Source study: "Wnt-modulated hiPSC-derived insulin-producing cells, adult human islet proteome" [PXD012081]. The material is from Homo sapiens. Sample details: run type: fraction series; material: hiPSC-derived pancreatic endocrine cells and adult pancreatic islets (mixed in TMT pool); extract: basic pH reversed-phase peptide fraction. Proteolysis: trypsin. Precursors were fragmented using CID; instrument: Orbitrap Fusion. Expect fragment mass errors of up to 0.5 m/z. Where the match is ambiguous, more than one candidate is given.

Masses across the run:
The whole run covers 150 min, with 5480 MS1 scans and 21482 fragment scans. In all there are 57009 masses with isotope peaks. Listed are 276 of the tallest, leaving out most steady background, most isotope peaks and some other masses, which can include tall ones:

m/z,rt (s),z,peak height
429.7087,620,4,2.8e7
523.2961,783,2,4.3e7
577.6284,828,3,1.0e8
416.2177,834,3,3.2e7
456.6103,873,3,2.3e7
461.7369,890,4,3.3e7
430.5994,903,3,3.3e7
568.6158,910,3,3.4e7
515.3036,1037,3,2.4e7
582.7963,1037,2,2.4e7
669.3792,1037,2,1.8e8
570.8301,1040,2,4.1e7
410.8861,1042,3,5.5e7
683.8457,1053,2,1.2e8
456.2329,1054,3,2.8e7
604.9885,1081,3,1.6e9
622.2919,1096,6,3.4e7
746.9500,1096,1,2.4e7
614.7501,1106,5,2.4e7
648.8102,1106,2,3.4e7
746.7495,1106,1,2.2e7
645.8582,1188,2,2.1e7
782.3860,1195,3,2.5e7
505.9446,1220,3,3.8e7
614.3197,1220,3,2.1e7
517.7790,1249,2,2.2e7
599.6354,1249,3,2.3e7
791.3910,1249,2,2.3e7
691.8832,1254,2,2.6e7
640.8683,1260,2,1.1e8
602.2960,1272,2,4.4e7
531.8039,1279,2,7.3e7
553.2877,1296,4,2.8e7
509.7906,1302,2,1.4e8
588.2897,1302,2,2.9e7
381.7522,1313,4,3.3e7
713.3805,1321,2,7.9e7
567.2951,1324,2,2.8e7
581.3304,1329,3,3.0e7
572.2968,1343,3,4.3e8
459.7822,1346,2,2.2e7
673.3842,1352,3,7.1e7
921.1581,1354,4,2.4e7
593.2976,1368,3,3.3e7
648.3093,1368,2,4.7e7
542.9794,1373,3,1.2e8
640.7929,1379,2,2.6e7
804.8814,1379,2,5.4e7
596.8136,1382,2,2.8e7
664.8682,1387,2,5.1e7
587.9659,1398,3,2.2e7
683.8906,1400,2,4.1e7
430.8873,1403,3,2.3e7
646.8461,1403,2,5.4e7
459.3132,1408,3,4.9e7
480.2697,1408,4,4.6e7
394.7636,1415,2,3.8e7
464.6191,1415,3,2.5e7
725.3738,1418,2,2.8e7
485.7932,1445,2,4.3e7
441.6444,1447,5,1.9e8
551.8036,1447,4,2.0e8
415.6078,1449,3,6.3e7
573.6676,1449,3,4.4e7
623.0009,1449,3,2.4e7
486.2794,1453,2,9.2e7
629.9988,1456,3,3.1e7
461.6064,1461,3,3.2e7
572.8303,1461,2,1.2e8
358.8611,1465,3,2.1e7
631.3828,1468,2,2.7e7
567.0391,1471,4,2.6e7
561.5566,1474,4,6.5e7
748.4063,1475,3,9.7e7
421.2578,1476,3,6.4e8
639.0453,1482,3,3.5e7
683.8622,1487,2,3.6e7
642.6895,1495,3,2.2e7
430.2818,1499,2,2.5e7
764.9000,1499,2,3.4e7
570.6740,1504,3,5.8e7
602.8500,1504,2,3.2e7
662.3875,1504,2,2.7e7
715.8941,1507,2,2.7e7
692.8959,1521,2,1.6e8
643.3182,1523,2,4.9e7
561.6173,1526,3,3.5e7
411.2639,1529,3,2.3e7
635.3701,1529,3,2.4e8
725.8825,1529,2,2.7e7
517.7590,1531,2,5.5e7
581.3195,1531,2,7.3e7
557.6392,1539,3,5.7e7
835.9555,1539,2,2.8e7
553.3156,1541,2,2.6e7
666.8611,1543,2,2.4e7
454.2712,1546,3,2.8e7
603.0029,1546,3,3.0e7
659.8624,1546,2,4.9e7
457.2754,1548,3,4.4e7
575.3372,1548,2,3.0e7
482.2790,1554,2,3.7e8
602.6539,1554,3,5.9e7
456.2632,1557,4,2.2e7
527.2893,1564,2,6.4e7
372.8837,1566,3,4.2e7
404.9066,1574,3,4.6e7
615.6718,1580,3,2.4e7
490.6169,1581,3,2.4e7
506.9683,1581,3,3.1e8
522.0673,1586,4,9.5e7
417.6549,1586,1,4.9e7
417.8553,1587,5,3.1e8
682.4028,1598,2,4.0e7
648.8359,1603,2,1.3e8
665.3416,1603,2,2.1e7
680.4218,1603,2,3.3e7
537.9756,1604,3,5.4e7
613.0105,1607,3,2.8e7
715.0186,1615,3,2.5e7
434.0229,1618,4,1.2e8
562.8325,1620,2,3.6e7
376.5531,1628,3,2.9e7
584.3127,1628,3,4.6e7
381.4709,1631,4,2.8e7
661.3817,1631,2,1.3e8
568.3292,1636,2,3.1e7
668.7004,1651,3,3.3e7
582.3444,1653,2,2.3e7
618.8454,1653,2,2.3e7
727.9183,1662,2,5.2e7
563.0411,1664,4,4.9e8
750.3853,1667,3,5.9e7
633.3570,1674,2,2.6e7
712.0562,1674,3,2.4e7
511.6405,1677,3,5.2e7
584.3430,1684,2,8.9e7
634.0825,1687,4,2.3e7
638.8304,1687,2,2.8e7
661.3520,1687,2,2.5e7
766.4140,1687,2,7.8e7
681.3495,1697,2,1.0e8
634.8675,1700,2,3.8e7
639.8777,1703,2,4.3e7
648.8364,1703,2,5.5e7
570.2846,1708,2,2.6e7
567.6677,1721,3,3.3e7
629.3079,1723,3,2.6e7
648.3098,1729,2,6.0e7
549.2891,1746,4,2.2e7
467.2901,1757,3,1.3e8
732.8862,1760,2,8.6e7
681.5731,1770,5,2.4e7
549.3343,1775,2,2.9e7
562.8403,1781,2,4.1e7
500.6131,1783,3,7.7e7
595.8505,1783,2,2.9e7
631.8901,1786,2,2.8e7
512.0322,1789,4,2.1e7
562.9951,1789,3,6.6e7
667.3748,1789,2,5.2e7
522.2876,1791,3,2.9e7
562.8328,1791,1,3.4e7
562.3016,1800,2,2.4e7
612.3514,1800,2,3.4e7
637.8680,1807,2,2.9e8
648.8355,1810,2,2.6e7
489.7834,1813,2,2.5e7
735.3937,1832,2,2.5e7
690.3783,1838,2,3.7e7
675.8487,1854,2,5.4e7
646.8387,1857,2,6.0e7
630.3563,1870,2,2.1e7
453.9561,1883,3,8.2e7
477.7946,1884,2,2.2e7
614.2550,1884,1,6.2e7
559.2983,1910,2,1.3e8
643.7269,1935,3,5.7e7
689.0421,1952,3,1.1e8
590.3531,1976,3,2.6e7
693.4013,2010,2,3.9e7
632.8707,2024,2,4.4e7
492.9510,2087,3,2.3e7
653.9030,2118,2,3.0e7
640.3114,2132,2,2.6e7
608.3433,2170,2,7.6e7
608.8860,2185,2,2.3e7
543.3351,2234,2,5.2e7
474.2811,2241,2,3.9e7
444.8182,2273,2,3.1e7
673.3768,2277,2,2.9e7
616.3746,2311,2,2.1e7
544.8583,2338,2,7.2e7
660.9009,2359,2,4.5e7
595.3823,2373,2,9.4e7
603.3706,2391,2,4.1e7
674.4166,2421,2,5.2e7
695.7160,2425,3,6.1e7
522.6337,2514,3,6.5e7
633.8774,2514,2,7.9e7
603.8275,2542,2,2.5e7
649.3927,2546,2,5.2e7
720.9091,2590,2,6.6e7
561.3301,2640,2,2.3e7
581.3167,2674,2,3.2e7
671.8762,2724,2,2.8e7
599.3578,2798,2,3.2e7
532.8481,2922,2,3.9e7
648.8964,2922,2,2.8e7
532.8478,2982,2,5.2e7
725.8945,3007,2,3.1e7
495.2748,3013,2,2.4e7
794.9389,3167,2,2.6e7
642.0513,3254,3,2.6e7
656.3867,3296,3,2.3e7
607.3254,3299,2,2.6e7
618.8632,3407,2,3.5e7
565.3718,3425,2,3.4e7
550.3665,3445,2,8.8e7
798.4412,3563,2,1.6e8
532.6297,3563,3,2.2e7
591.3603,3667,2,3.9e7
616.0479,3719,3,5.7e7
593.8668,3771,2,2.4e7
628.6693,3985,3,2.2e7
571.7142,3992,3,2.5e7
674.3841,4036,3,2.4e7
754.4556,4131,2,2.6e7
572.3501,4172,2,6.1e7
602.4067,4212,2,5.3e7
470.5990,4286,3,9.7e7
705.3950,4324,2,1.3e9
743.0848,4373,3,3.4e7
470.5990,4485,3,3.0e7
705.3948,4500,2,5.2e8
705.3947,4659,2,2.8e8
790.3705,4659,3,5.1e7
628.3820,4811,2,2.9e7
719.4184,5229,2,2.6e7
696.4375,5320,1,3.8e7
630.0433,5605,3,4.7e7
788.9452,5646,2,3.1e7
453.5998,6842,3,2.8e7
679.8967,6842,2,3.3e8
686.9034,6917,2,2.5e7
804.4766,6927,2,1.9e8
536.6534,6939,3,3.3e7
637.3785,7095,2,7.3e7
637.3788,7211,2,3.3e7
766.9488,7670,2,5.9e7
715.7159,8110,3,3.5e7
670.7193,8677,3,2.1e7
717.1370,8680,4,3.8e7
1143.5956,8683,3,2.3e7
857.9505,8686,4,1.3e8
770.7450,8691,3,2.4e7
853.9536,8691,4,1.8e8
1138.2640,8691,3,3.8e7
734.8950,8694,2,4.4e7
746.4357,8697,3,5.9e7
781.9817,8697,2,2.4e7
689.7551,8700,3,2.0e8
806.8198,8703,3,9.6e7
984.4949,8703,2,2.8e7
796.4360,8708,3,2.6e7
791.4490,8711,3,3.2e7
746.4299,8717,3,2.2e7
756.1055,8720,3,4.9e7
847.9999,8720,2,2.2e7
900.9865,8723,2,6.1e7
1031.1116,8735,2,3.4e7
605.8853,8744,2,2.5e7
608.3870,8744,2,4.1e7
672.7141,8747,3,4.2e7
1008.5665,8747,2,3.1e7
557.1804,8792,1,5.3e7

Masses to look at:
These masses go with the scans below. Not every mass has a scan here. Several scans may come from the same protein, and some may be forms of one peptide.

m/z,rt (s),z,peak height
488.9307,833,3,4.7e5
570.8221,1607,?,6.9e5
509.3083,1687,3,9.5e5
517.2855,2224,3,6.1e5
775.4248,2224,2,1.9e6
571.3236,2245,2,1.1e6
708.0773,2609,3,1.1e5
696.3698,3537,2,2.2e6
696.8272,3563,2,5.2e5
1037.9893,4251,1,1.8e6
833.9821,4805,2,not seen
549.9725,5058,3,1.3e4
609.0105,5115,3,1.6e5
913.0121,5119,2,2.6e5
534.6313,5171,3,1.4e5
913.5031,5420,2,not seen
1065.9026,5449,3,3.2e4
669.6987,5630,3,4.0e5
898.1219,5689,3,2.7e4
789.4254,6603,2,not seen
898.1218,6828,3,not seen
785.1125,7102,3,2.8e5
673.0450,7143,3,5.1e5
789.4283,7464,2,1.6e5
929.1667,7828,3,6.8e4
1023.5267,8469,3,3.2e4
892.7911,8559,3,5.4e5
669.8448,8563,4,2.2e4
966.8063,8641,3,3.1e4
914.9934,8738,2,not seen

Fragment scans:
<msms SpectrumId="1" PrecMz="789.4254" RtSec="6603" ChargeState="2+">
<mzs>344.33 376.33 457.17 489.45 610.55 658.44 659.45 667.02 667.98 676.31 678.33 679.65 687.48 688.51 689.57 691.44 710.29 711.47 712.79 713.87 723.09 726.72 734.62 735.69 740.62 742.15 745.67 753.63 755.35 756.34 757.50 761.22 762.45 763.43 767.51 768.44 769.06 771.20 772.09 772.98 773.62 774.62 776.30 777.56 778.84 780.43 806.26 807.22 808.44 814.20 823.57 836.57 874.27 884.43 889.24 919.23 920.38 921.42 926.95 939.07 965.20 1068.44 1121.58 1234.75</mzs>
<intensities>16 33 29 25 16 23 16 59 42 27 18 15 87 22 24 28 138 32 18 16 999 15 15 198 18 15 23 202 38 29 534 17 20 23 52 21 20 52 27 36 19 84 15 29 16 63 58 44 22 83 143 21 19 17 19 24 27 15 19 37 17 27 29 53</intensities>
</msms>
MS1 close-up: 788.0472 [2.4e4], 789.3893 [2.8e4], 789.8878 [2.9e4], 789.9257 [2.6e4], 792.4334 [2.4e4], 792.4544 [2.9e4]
Suggested sequence: (+229.16)-YAMM(+15.99)FAELK(+229.16) (low) / (+229.16)-YAM(+15.99)MFAELK(+229.16) (low)
The fragments leave the site open.
Protein: E3 ubiquitin-protein ligase HUWE1 (HUWE1, Q7Z6Z7)
Peak identities, assuming the first:
ion	m/z
y_1	376.33
y_2	489.45
y_4	689.57
precursor-18^2	780.43
y_5	836.57

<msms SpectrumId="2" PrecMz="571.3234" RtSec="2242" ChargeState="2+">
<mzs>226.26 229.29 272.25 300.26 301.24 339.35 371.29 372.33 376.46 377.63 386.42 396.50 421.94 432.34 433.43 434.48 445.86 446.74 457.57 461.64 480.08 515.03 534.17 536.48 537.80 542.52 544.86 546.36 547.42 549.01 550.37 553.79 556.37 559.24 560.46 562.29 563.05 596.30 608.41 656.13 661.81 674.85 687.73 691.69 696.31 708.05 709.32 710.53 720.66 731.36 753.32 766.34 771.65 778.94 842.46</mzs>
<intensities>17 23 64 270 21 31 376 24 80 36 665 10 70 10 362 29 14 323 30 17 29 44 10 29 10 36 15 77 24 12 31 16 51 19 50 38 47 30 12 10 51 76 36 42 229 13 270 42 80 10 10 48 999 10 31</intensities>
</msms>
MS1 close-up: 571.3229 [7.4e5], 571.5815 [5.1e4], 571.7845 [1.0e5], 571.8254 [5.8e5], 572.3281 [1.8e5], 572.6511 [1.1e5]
Suggested sequence: (+42.01)-ADAAPQLGK(+229.16) (high)
Protein: m7GpppX diphosphatase (DCPS, Q96C86)
Peak identities:
ion	m/z
b_2	229.29
a_3	272.25
b_3	300.26
b_4	371.29
b_4+i	372.33
y_1	376.46
y_5^2	386.42
y_6^2	421.94
y_2	433.43
y_2+i	434.48
y_7^2	457.57
y_8^2	515.03
y_3	546.36
y_3+i	547.42
b_6	596.30
b_7	709.32
y_5	771.65

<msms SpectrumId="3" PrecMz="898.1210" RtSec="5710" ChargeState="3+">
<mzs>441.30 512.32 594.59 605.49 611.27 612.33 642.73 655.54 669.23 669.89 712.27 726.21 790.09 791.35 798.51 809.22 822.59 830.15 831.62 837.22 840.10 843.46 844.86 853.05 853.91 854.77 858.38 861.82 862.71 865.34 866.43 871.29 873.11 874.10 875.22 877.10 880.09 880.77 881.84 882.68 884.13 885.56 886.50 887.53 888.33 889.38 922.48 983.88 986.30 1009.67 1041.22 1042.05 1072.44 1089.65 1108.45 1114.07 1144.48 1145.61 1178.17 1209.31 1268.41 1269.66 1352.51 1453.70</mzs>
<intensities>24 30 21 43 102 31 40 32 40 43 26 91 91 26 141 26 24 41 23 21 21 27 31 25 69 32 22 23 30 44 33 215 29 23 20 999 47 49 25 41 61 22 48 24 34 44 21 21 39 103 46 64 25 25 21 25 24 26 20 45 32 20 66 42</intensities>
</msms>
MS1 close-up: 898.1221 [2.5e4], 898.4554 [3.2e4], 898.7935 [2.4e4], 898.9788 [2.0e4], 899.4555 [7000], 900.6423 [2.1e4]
Suggested sequence: (+229.16)-REPQVNQQQLQQLM(+15.99)DMGFTR (fairly high)
Protein: E3 ubiquitin-protein ligase HUWE1 (HUWE1, Q7Z6Z7)
Peak identities:
ion	m/z
y_5	611.27
y_6	726.21
b_11^2	790.09
b_12^2	853.91
y_8	986.30
y_18^2	1089.65

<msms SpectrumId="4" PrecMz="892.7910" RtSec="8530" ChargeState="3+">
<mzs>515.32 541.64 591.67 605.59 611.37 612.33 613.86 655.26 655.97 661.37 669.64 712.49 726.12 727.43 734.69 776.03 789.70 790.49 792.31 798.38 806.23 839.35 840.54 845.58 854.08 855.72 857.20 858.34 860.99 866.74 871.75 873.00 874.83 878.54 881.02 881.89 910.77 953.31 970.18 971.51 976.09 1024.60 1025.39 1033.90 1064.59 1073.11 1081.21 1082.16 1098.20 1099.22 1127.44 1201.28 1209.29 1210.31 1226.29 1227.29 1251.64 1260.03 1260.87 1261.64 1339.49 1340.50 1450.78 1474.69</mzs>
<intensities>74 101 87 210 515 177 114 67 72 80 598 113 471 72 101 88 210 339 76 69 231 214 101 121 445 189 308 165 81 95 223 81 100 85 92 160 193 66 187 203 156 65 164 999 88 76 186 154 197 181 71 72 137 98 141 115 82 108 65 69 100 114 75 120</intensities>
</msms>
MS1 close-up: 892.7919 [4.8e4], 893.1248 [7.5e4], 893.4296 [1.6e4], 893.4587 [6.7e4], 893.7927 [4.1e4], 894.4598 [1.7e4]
Relative to scan 3, the neutral mass is about 15.99 Da lighter. Recurring here: that scan's b_12^2, y_5 and y_6. Shifted by that mass: scan 3's y_8 to 970.18.
Suggested sequence: (+229.16)-REPQVNQQQLQQLMDMGFTR (high)
Protein: E3 ubiquitin-protein ligase HUWE1 (HUWE1, Q7Z6Z7)
Peak identities:
ion	m/z
b_2	515.32
y_5	611.37
y_10^2	613.86
y_6	726.12
y_12^2	734.69
y_13^2	798.38
b_5	839.35
b_5+i	840.54
b_12^2	854.08
y_7	857.20
y_7+i	858.34
y_8	970.18
b_14^2	976.09
b_15^2	1033.90
y_9	1098.20
b_17^2	1127.44
b_18^2	1201.28
b_8 or y_10-17	1209.29
y_10	1226.29
y_10+i	1227.29
b_19^2	1251.64
y_11	1339.49
b_10	1450.78

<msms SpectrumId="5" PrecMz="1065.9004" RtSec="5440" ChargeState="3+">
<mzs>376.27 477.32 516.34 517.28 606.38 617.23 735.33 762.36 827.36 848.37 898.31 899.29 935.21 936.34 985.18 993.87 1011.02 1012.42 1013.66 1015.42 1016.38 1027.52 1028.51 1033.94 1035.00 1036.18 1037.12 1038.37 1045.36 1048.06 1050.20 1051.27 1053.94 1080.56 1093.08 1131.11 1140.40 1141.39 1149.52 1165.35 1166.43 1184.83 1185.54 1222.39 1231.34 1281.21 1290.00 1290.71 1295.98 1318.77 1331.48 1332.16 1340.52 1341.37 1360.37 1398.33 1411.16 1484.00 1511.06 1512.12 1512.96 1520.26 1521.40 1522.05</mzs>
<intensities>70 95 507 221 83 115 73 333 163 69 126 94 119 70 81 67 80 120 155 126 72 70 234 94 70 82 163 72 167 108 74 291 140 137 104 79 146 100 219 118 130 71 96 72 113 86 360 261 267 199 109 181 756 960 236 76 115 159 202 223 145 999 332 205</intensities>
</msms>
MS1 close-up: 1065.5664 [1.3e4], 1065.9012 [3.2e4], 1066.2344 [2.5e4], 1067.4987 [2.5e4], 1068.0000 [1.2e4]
Suggested sequence: (+229.16)-GNDTPLALESTN(+0.98)TEK(+229.16)ETSLEETK(+229.16) (medium)
Protein: E3 ubiquitin-protein ligase HUWE1 (HUWE1, Q7Z6Z7), if the peptide is right
Peak identities:
ion	m/z
y_1	376.27
y_2	477.32
b_3	516.34
b_3+i	517.28
y_3	606.38
b_4	617.23
y_4	735.33
y_9^2	762.36
b_6	827.36
y_5	848.37
b_7	898.31
y_13^2	985.18
y_14^2	1028.51
b_16^2	1080.56
y_15^2	1093.08
b_17^2	1131.11
b_9	1140.40
b_9+i	1141.39
y_16^2	1149.52
y_8	1165.35
y_17^2	1185.54
b_19^2	1231.34
y_19-18^2	1281.21
y_19^2	1290.00
b_20^2	1295.98
y_20^2	1340.52
b_21^2	1360.37
y_21^2	1398.33
b_22^2	1411.16

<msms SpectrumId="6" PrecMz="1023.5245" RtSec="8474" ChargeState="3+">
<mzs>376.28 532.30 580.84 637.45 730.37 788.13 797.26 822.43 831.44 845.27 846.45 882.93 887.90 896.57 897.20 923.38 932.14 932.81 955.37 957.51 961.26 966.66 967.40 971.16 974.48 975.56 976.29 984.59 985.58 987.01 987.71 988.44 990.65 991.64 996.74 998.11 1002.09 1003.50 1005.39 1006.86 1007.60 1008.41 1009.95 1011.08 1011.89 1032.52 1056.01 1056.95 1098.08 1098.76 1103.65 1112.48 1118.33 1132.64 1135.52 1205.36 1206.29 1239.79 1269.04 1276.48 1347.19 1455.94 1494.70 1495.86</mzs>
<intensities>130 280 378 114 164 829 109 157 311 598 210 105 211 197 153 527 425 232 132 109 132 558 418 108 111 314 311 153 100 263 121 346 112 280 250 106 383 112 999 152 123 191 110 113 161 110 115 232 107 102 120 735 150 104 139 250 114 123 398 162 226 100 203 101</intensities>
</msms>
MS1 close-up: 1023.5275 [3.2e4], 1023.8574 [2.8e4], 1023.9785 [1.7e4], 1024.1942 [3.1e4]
Suggested sequence: (+229.16)-NTK(+229.16)NEDLWDSMASIC(+57.02)PTDGVK(+229.16) (high)
Protein: Endoplasmic reticulum aminopeptidase 1 (ERAP1, Q9NZ08)
Peak identities:
ion	m/z
y_1	376.28
y_3	532.30
b_6^2	580.84
b_7^2	637.45
b_8^2 or y_5-18	730.37
b_9^2	788.13
b_10-18^2	822.43
b_10^2	831.44
y_6	845.27
y_6+i	846.45
b_11-18^2	887.90
b_11^2	897.20
b_12-18^2	923.38
b_12^2	932.14
y_15^2	955.37
b_13^2	975.56
y_16-18^2	1003.50
y_7	1005.39
b_14^2	1032.52
b_15^2	1112.48
y_8	1118.33
y_9	1205.36
y_9+i	1206.29
b_18^2	1269.04
y_10	1276.48
b_20^2	1347.19
y_12	1494.70
y_12+i	1495.86

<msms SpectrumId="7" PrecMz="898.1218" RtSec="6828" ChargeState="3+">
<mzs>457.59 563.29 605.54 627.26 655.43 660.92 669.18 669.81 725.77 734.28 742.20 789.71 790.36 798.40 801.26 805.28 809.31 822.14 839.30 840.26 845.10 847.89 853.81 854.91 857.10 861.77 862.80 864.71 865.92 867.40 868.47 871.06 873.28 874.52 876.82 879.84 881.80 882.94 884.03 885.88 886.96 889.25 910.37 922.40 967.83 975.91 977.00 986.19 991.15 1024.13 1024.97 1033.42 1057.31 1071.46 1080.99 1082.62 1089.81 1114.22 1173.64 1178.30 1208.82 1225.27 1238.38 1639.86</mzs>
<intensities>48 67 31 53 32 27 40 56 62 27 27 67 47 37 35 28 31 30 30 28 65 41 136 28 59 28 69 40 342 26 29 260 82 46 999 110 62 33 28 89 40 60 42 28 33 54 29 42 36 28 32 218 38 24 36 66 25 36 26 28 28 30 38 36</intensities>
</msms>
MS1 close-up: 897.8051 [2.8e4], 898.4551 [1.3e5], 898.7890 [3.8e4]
Relative to scan 4, this peptide measures about 15.99 Da heavier. Shared peaks include scan 4's b_5, b_12^2 and b_15^2. Shifted by that mass: that scan's y_5 to 627.26, y_7 to 873.28.
Suggested sequence: (+229.16)-REPQVNQQQLQQLMDM(+15.99)GFTR (high)
Protein: E3 ubiquitin-protein ligase HUWE1 (HUWE1, Q7Z6Z7)
Peak identities:
ion	m/z
y_5	627.26
b_5	839.30
b_12^2	853.81
y_7	873.28
b_15^2	1033.42

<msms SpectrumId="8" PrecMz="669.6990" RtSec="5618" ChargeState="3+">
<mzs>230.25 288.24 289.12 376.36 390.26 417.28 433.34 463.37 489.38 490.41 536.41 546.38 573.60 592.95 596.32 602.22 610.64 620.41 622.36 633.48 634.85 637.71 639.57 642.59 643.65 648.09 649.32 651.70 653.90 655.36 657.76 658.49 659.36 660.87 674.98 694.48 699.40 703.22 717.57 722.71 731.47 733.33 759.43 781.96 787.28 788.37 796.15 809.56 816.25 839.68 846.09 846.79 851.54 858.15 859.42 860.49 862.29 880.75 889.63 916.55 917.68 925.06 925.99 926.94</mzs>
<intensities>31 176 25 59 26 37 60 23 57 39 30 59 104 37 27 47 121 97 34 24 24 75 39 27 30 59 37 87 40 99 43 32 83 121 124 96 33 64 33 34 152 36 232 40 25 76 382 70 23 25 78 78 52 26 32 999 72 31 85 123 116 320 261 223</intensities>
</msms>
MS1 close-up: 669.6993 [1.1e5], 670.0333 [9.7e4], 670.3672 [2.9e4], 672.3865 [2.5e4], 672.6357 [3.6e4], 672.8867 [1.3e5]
Suggested sequence: (+229.16)-C(+57.02)TELEK(+229.16)EIEELR (high)
Protein: GRIP and coiled-coil domain-containing protein 2 (GCC2, Q8IWJ2)
Peak identities:
ion	m/z
y_2	288.24
b_1	390.26
y_3	417.28
y_4	546.38
y_7^2	573.60
b_6^2	610.64
b_3	620.41
y_5	659.36
b_7^2	674.98
y_9^2	694.48
b_8^2	731.47
b_4	733.33
y_6	788.37
b_9^2	796.15
y_11^2	809.56
b_10^2	860.49

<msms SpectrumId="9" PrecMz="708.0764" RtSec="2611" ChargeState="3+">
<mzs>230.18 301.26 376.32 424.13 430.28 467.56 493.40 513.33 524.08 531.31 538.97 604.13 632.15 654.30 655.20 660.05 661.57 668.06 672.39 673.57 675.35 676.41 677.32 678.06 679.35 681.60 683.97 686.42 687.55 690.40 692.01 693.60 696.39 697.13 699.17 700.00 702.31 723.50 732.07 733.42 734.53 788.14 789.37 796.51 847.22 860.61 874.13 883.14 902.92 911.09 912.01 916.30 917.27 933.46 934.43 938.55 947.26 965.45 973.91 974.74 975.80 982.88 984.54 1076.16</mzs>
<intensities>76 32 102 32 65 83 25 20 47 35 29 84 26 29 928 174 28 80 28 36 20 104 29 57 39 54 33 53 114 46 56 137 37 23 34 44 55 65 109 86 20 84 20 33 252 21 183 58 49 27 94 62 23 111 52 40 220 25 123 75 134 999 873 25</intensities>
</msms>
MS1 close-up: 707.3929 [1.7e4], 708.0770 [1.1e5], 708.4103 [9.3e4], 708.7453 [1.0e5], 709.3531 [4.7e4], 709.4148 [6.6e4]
Suggested sequence: (+229.16)-AETEQQC(+57.02)LSLK(+229.16)K(+229.16) (high)
Protein: GRIP and coiled-coil domain-containing protein 2 (GCC2, Q8IWJ2)
Peak identities:
ion	m/z
b_1	301.26
y_1	376.32
b_2	430.28
y_4^2	467.56
y_6^2	604.13
b_4	660.05
y_8^2	732.07
y_2	733.42
y_2+i	734.53
b_5	788.14
y_9^2	796.51
y_10^2	847.22
b_11^2	874.13
y_11^2	912.01
b_6	916.30
b_6+i	917.27
y_4	933.46
y_4+i	934.43

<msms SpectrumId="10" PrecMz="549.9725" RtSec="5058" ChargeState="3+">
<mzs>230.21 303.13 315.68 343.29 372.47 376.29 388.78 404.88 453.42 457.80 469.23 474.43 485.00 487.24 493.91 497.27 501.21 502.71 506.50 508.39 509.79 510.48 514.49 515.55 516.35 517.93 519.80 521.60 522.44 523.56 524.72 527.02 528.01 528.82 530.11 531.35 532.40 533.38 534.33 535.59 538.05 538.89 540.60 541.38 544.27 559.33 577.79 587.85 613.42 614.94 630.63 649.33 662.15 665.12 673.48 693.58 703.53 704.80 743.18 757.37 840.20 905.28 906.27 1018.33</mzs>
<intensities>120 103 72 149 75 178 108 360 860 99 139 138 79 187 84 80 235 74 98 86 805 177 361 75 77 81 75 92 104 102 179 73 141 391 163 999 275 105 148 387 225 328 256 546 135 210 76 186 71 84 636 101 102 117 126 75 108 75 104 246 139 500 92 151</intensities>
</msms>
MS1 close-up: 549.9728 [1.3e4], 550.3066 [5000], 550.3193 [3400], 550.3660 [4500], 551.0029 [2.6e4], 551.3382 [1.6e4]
Suggested sequence: (+229.16)-M(+15.99)PRIC(+57.02)DLRVSR (low)
Protein: Isoform 2 of Protein kinase C gamma type (PRKCG, P05129-2), if the peptide is right
Peak identities:
ion	m/z
y_7^2	453.42
y_8^2 or b_6^2	509.79
y_9^2	587.85
b_9^2	693.58
b_4	743.18
y_7	905.28
y_7+i	906.27
b_6 or y_8	1018.33

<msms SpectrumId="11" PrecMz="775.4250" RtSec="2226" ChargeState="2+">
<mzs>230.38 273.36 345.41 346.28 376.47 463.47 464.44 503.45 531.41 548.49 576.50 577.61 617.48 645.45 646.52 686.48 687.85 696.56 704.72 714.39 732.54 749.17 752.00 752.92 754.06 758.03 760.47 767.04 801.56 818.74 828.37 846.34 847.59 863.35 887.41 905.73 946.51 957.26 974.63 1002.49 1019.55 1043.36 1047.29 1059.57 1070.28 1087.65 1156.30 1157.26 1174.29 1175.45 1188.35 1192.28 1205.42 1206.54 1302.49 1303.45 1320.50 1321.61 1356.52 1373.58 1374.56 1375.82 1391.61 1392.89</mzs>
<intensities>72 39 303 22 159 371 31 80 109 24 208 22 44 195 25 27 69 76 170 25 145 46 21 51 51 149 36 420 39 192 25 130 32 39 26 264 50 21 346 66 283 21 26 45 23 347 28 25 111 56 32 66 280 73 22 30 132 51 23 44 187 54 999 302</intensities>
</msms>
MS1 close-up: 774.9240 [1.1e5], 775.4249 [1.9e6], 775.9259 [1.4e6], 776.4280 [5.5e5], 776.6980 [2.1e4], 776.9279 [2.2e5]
Suggested sequence: (+229.16)-DWNSNQISK(+229.16) (high)
Protein: Chymotrypsin-like elastase family member 2A (CELA2A, P08217)
Peak identities:
ion	m/z
b_1	345.41
y_1	376.47
y_2	463.47
y_2+i	464.44
a_2	503.45
b_2	531.41
y_3	576.50
y_3+i	577.61
a_3	617.48
b_3	645.45
b_3+i	646.52
y_4-18	686.48
y_4	704.72
b_4-18	714.39
b_4	732.54
y_5-17	801.56
y_5	818.74
b_5	846.34
y_6	905.73
b_6	974.63
y_7	1019.55
b_7	1087.65

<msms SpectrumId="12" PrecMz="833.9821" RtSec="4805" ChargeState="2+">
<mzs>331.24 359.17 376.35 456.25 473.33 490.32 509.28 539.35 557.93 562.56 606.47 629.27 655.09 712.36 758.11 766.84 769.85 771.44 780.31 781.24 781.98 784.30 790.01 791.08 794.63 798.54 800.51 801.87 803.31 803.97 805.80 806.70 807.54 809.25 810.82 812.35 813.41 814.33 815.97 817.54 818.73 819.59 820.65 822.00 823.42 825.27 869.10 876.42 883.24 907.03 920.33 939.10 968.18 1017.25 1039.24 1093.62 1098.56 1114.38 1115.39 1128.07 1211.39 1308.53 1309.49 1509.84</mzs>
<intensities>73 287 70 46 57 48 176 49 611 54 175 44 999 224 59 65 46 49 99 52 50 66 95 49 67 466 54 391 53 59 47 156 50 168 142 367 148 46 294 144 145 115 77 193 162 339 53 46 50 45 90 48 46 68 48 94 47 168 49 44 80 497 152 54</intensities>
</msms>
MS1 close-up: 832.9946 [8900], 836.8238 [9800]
Suggested sequence: (+229.16)-EPPPPPFSVNK(+229.16) (high)
Protein: Inositol polyphosphate 5-phosphatase OCRL (OCRL, Q01968)
Peak identities:
ion	m/z
a_1	331.24
b_1	359.17
y_1	376.35
b_2	456.25
y_2	490.32
y_7^2	509.28
y_8^2	557.93
y_9^2	606.47
y_10^2	655.09
y_5	823.42
precursor-18^2	825.27
y_6	920.33
y_8	1114.38
y_8+i	1115.39
y_10	1308.53
y_10+i	1309.49

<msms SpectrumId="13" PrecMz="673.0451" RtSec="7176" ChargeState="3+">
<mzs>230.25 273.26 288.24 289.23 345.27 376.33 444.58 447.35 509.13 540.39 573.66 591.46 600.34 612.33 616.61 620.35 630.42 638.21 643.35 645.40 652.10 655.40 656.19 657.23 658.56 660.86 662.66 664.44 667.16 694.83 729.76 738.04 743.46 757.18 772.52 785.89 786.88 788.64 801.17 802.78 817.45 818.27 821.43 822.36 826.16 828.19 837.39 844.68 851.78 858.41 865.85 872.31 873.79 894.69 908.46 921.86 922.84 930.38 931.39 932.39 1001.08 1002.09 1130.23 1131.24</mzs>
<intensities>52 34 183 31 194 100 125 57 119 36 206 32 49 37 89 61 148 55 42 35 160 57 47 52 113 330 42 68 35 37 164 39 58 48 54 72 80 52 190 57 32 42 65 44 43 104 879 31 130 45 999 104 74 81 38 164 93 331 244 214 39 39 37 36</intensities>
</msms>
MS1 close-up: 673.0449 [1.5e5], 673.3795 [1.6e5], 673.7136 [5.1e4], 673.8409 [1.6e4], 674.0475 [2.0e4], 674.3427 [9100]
Suggested sequence: (+229.16)-DPTSLEEEIK(+229.16)EIR (high)
Protein: Glycerol-3-phosphate acyltransferase 4 (GPAT4, Q86UL3)
Peak identities:
ion	m/z
y_2	288.24
b_1	345.27
y_5^2	444.58
y_6^2	509.13
y_7^2	573.66
b_4-18	612.33
b_4	630.42
y_10^2	738.04
b_5	743.46
y_11^2	788.64
b_10^2	801.17
y_12-18^2	828.19
y_12^2	837.39
b_11^2	865.85
b_6	872.31
b_12^2	921.86

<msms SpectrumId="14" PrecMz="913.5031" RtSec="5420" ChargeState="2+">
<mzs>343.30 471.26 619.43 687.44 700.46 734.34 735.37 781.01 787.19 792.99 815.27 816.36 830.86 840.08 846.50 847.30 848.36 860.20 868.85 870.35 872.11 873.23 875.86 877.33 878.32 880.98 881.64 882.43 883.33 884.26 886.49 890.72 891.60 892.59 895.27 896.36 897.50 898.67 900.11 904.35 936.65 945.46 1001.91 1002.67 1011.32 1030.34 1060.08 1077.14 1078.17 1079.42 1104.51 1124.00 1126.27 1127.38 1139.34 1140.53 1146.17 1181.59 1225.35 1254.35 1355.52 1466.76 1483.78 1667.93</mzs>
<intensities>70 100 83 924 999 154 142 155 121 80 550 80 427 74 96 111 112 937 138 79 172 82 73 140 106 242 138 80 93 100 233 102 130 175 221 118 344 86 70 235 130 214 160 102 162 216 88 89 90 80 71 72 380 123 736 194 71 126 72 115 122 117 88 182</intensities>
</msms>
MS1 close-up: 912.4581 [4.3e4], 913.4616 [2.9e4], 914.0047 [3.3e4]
Suggested sequence: (+229.16)-LQTN(+0.98)GAVPDVLQQGR (high)
Protein: Chymotrypsin-like elastase family member 2A (CELA2A, P08217)
Peak identities:
ion	m/z
b_1	343.30
b_2	471.26
b_4	687.44
y_6	700.46
a_6	787.19
y_7 or b_6	815.27
y_8-17	895.27
precursor-18^2	904.35
y_9 or b_8	1011.32
b_9	1126.27
b_9+i	1127.38
y_11	1139.34
y_11+i	1140.53
b_10	1225.35
y_12	1254.35
y_13	1355.52
b_12	1466.76
y_14	1483.78

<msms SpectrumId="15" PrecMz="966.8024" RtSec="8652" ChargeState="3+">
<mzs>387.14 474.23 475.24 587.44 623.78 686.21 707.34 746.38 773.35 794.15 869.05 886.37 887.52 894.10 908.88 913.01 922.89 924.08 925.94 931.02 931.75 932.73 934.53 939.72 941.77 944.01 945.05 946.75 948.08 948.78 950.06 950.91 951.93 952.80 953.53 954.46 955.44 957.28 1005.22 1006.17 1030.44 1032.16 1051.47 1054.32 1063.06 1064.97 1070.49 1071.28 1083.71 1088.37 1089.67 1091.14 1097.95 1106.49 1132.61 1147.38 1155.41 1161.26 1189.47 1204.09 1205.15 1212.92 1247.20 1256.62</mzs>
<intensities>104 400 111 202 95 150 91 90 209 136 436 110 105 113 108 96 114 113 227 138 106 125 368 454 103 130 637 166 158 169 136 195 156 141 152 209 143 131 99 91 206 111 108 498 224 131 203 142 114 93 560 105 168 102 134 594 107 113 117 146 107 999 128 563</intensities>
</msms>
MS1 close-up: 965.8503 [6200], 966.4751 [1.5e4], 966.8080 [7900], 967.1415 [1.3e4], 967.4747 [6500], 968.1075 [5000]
Suggested sequence: (+229.16)-M(+15.99)TTQSPLNQSSMNAMGSLSVLSPDR at M+1 (low) / (+229.16)-M(+15.99)TTQSPLNQSSMN(+0.98)AMGSLSVLSPDR (very low) / (+229.16)-M(+15.99)TTQSPLN(+0.98)QSSMNAMGSLSVLSPDR (very low)
Protein: Stalled ribosome sensor GCN1 (GCN1, Q92616)
Peak identities, assuming the first:
ion	m/z
y_3	387.14
y_4	474.23
y_4+i	475.24
y_5	587.44
y_6	686.21
b_4	707.34
y_7	773.35
b_5	794.15
b_14^2	869.05
y_8	886.37
b_15^2	934.53
y_10	1030.44
b_18-18^2	1054.32
b_18^2	1063.06
b_19^2	1106.49
b_20-18^2	1147.38
b_21^2	1212.92

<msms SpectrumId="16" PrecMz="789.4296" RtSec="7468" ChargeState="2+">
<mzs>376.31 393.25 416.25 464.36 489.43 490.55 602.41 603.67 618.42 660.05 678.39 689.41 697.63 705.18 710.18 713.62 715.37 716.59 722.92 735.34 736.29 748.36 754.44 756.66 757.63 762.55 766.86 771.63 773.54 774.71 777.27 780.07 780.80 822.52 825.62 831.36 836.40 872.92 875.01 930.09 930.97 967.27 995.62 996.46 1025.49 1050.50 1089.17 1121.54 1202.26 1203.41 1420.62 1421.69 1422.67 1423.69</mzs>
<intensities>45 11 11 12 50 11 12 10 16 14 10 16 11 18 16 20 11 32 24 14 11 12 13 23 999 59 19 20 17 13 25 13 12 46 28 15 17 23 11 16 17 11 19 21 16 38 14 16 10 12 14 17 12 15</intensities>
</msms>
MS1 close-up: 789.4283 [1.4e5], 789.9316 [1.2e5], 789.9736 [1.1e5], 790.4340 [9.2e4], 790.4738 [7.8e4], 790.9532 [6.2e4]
Suggested sequence: (+229.16)-YAM(+15.99)MFAELK(+229.16) (medium) / (+229.16)-YAMM(+15.99)FAELK(+229.16) (very low)
The fragments leave the site open.
Protein: E3 ubiquitin-protein ligase HUWE1 (HUWE1, Q7Z6Z7)
Peak identities, assuming the first:
ion	m/z
y_1	376.31
y_2	489.43
y_2+i	490.55

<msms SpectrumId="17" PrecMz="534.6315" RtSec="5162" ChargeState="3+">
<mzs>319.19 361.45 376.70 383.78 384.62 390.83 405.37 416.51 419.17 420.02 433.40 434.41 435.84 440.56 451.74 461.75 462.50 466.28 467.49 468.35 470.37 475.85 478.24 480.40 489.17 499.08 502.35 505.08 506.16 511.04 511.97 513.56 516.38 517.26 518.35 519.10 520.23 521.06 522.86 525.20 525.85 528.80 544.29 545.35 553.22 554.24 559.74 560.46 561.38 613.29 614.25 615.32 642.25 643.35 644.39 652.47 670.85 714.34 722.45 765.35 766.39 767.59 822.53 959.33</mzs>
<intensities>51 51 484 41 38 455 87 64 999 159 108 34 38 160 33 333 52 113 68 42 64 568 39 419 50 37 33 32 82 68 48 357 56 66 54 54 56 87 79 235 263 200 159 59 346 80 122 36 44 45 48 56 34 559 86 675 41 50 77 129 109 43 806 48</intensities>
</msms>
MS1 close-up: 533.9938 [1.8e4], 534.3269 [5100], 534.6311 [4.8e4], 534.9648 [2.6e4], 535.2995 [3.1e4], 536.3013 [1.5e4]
Suggested sequence: (+229.16)-WQVHGIVSFGSR (high)
Protein: Chymotrypsin-like elastase family member 2A (CELA2A, P08217)
Peak identities:
ion	m/z
y_3	319.19
b_4^2	390.83
b_5^2	419.17
y_4	466.28
b_6^2	475.85
y_9^2	480.40
b_7^2	525.20
precursor-18^3	528.80
b_2	544.29
b_2+i	545.35
y_5	553.22
y_5+i	554.24
b_8-18^2	559.74
a_3	615.32
b_3	643.35
b_3+i	644.39
y_6	652.47
b_10^2	670.85
b_11^2	714.34
y_7	765.35
y_8	822.53

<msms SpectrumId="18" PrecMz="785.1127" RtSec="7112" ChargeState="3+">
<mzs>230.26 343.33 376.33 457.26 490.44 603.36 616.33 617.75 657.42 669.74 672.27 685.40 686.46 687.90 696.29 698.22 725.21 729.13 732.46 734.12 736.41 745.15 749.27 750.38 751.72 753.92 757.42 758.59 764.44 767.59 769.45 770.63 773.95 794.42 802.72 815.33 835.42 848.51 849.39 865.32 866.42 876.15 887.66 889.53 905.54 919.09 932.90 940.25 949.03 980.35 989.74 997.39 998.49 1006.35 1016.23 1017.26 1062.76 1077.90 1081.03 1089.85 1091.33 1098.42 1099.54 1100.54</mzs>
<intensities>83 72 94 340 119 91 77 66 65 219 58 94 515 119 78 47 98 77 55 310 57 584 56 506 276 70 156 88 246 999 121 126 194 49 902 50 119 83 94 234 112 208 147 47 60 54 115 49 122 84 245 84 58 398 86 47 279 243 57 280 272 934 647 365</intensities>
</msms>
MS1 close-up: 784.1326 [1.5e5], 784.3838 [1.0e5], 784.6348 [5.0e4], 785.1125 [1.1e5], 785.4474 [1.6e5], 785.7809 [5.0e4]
Suggested sequence: (+229.16)-INSLTEEK(+229.16)DDFINK(+229.16) (high)
Protein: GRIP and coiled-coil domain-containing protein 2 (GCC2, Q8IWJ2)
Peak identities:
ion	m/z
b_1	343.33
y_1	376.33
b_2	457.26
y_2	490.44
y_3	603.36
b_4	657.42
y_7^2	669.74
b_8^2	687.90
y_4-18	732.46
y_8^2	734.12
b_9^2	745.15
y_4	750.38
b_10^2	802.72
y_10^2	849.39
y_5	865.32
y_5+i	866.42
b_11^2	876.15
y_11^2	905.54
b_12^2	932.90
y_12^2	949.03
y_6	980.35
b_13^2	989.74
y_13^2	1006.35

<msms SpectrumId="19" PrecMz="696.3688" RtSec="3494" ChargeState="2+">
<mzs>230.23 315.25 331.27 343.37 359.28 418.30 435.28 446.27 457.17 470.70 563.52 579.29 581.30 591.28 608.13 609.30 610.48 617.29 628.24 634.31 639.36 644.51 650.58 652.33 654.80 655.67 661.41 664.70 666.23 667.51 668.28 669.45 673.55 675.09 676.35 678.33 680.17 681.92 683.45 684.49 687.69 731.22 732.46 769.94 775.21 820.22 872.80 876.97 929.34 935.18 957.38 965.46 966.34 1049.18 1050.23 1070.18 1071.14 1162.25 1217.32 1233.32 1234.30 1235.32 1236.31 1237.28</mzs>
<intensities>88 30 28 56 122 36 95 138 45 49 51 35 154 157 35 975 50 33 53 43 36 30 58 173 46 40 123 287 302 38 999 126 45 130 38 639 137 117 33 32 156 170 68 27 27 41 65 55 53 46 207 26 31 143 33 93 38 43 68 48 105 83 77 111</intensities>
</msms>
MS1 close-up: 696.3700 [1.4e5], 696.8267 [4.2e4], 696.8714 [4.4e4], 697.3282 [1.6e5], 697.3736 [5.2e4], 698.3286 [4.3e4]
Suggested sequence: (+229.16)-LNC(+57.02)NPELFR (fairly high)
Protein: Protein transport protein Sec24A (SEC24A, O95486)
Peak identities:
ion	m/z
a_1	315.25
y_5^2	331.27
y_3	435.28
b_2	457.17
b_3	617.29
y_5	661.41
b_4	731.22
y_6	775.21
a_6	929.34
b_6	957.38
y_8	1049.18
y_8+i	1050.23
b_8	1217.32

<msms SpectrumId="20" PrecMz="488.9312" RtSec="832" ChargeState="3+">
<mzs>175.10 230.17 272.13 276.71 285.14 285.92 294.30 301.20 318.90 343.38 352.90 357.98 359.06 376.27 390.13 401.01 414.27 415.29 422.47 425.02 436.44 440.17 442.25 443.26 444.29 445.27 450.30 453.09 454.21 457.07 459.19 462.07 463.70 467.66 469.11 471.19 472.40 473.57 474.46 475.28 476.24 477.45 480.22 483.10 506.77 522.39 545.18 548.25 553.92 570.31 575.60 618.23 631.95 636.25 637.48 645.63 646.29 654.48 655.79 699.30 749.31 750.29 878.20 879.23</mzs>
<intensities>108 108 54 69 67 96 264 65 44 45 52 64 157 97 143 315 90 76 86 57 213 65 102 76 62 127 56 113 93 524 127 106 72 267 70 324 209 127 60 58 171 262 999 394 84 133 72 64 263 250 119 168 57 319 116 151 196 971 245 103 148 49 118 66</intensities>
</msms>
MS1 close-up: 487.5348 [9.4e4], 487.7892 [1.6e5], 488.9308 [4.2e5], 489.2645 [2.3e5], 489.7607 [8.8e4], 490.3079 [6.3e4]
Suggested sequence: (+229.16)-EYNLEQQRR (high)
Protein: E3 ubiquitin-protein ligase HUWE1 (HUWE1, Q7Z6Z7)
Peak identities:
ion	m/z
y_1	175.10
y_3^2	230.17
y_4^2	294.30
b_1 or y_5^2	359.06
y_3	459.19
precursor-18^3	483.10
y_8^2	553.92
b_3-18	618.23
b_3	636.25
b_8^2	646.29
y_5-17	699.30
b_4	749.31
b_4+i	750.29

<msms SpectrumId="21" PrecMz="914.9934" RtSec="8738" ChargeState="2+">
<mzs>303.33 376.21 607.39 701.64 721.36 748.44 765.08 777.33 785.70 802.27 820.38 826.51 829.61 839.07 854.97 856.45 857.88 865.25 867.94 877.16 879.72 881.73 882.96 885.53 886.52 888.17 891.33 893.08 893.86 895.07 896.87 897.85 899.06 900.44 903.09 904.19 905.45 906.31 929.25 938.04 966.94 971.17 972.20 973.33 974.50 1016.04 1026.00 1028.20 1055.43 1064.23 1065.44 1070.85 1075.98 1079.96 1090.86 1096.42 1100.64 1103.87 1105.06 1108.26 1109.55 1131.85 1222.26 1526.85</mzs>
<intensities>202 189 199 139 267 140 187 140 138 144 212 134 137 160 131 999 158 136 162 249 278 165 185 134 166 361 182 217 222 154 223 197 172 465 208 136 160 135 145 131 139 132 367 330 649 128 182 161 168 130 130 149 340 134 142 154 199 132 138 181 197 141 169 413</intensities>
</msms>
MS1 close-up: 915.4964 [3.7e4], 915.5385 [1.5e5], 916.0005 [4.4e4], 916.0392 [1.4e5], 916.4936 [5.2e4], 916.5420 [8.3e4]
Suggested sequence: not identified

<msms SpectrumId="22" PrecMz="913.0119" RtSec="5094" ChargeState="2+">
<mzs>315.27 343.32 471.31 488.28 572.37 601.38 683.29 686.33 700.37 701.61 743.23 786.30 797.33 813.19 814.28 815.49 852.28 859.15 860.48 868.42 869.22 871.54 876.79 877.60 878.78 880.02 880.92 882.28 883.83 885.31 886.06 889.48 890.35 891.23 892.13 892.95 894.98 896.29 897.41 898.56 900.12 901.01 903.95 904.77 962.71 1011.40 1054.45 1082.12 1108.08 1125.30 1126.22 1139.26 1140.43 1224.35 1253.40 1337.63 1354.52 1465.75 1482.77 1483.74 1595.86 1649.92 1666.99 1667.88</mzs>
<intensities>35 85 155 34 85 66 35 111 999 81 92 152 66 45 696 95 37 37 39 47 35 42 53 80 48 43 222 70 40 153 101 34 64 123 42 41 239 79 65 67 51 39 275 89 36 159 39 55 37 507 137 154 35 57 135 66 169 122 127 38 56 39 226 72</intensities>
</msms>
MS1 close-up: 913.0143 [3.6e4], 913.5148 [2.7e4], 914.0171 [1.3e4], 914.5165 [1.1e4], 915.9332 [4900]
Against scan 14, this peptide measures about 0.98 Da lighter. Recurring here: that scan's b_1, b_2, y_6 and y_11.
Suggested sequence: (+229.16)-LQTNGAVPDVLQQGR (high)
Protein: Chymotrypsin-like elastase family member 2A (CELA2A, P08217)
Peak identities:
ion	m/z
a_1	315.27
b_1	343.32
b_2	471.31
y_4	488.28
b_3	572.37
y_5	601.38
y_6-17	683.29
b_4	686.33
y_6	700.37
b_5	743.23
a_6	786.30
b_6	814.28
b_7-17	896.29
precursor-18^2	903.95
y_9	1011.40
b_9	1125.30
b_9+i	1126.22
y_11	1139.26
y_11+i	1140.43
y_12	1253.40
y_13	1354.52
b_12	1465.75
y_14	1482.77
y_14+i	1483.74

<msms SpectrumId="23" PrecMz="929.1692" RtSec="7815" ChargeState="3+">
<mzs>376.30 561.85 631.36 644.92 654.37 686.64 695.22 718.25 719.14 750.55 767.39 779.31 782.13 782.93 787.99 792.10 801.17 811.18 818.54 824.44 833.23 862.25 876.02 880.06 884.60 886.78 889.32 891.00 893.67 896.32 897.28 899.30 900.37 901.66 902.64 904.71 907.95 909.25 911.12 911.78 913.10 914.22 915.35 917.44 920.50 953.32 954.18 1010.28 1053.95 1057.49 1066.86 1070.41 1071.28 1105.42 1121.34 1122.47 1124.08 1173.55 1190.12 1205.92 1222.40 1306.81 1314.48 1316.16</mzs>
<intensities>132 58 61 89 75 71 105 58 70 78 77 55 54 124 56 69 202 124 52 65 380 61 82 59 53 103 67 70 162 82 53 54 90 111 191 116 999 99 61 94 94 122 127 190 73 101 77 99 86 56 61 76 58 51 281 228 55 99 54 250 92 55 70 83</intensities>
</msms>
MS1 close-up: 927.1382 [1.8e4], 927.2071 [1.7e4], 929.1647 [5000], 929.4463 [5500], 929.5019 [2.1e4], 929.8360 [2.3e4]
Suggested sequence: (+229.16)-LVTREEFAIM(+15.99)QTPAGELYDK(+229.16) (high)
Protein: Stalled ribosome sensor GCN1 (GCN1, Q92616)
Peak identities:
ion	m/z
y_1	376.30
b_9^2	644.92
y_3	654.37
b_10^2	718.25
y_4	767.39
b_12^2	833.23
y_5	896.32
y_5+i	897.28
b_14-18^2	907.95
y_14^2	915.35
b_14^2	917.44
y_6	953.32
y_6+i	954.18
b_16^2	1010.28
y_8	1121.34
y_8+i	1122.47
b_19^2	1205.92
y_9	1222.40

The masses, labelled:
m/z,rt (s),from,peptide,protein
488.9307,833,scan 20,(+229.16)-EYNLEQQRR,HUWE1
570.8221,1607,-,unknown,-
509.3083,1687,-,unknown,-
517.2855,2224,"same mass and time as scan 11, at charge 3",(+229.16)-DWNSNQISK(+229.16),CELA2A
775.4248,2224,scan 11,(+229.16)-DWNSNQISK(+229.16),CELA2A
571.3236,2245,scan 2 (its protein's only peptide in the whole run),(+42.01)-ADAAPQLGK(+229.16),DCPS (rests on one peptide)
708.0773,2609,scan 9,(+229.16)-AETEQQC(+57.02)LSLK(+229.16)K(+229.16),GCC2
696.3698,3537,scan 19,(+229.16)-LNC(+57.02)NPELFR,SEC24A
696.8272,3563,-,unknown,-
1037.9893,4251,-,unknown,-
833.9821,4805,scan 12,(+229.16)-EPPPPPFSVNK(+229.16),OCRL
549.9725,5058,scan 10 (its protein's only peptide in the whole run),(+229.16)-M(+15.99)PRIC(+57.02)DLRVSR (only a guess),"PRKCG, if the peptide is right (rests on one peptide)"
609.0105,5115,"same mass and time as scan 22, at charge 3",(+229.16)-LQTNGAVPDVLQQGR,CELA2A
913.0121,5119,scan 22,(+229.16)-LQTNGAVPDVLQQGR,CELA2A
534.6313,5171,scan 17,(+229.16)-WQVHGIVSFGSR,CELA2A
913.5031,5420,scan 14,(+229.16)-LQTN(+0.98)GAVPDVLQQGR,CELA2A
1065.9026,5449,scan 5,(+229.16)-GNDTPLALESTN(+0.98)TEK(+229.16)ETSLEETK(+229.16) (uncertain),"HUWE1, if the peptide is right"
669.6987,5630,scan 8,(+229.16)-C(+57.02)TELEK(+229.16)EIEELR,GCC2
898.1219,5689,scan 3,(+229.16)-REPQVNQQQLQQLM(+15.99)DMGFTR,HUWE1
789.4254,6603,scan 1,(+229.16)-YAMM(+15.99)FAELK(+229.16) (site uncertain),HUWE1
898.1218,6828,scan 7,(+229.16)-REPQVNQQQLQQLMDM(+15.99)GFTR,HUWE1
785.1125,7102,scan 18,(+229.16)-INSLTEEK(+229.16)DDFINK(+229.16),GCC2
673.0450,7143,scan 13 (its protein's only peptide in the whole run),(+229.16)-DPTSLEEEIK(+229.16)EIR,GPAT4 (rests on one peptide)
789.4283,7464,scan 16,(+229.16)-YAM(+15.99)MFAELK(+229.16) (site uncertain),HUWE1
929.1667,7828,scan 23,(+229.16)-LVTREEFAIM(+15.99)QTPAGELYDK(+229.16),GCN1
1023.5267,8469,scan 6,(+229.16)-NTK(+229.16)NEDLWDSMASIC(+57.02)PTDGVK(+229.16),ERAP1
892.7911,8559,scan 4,(+229.16)-REPQVNQQQLQQLMDMGFTR,HUWE1
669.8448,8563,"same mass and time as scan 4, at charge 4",(+229.16)-REPQVNQQQLQQLMDMGFTR,HUWE1
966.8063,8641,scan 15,(+229.16)-M(+15.99)TTQSPLNQSSMNAMGSLSVLSPDR at M+1 (modification uncertain),GCN1
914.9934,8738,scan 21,unknown,-

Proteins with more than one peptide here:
- Scans 1, 3, 4, 7, 16 and 20: 3 peptides of E3 ubiquitin-protein ligase HUWE1 (HUWE1, Q7Z6Z7). These scans cover residues 1313-1332, 1791-1799 and 3647-3655 of its 4374 residues. Scan 5 may belong here too.
- Scans 8, 9 and 18: 3 peptides of GRIP and coiled-coil domain-containing protein 2 (GCC2, Q8IWJ2). These scans cover residues 48-59, 86-97 and 589-602 of its 1684 residues.
- Scans 11, 14, 17 and 22: 3 peptides of Chymotrypsin-like elastase family member 2A (CELA2A, P08217). These scans cover residues 110-118, 163-177 and 229-240 of its 269 residues.
- Scans 15 and 23: 2 peptides of Stalled ribosome sensor GCN1 (GCN1, Q92616). These scans cover residues 713-737 and 757-776 of its 2671 residues.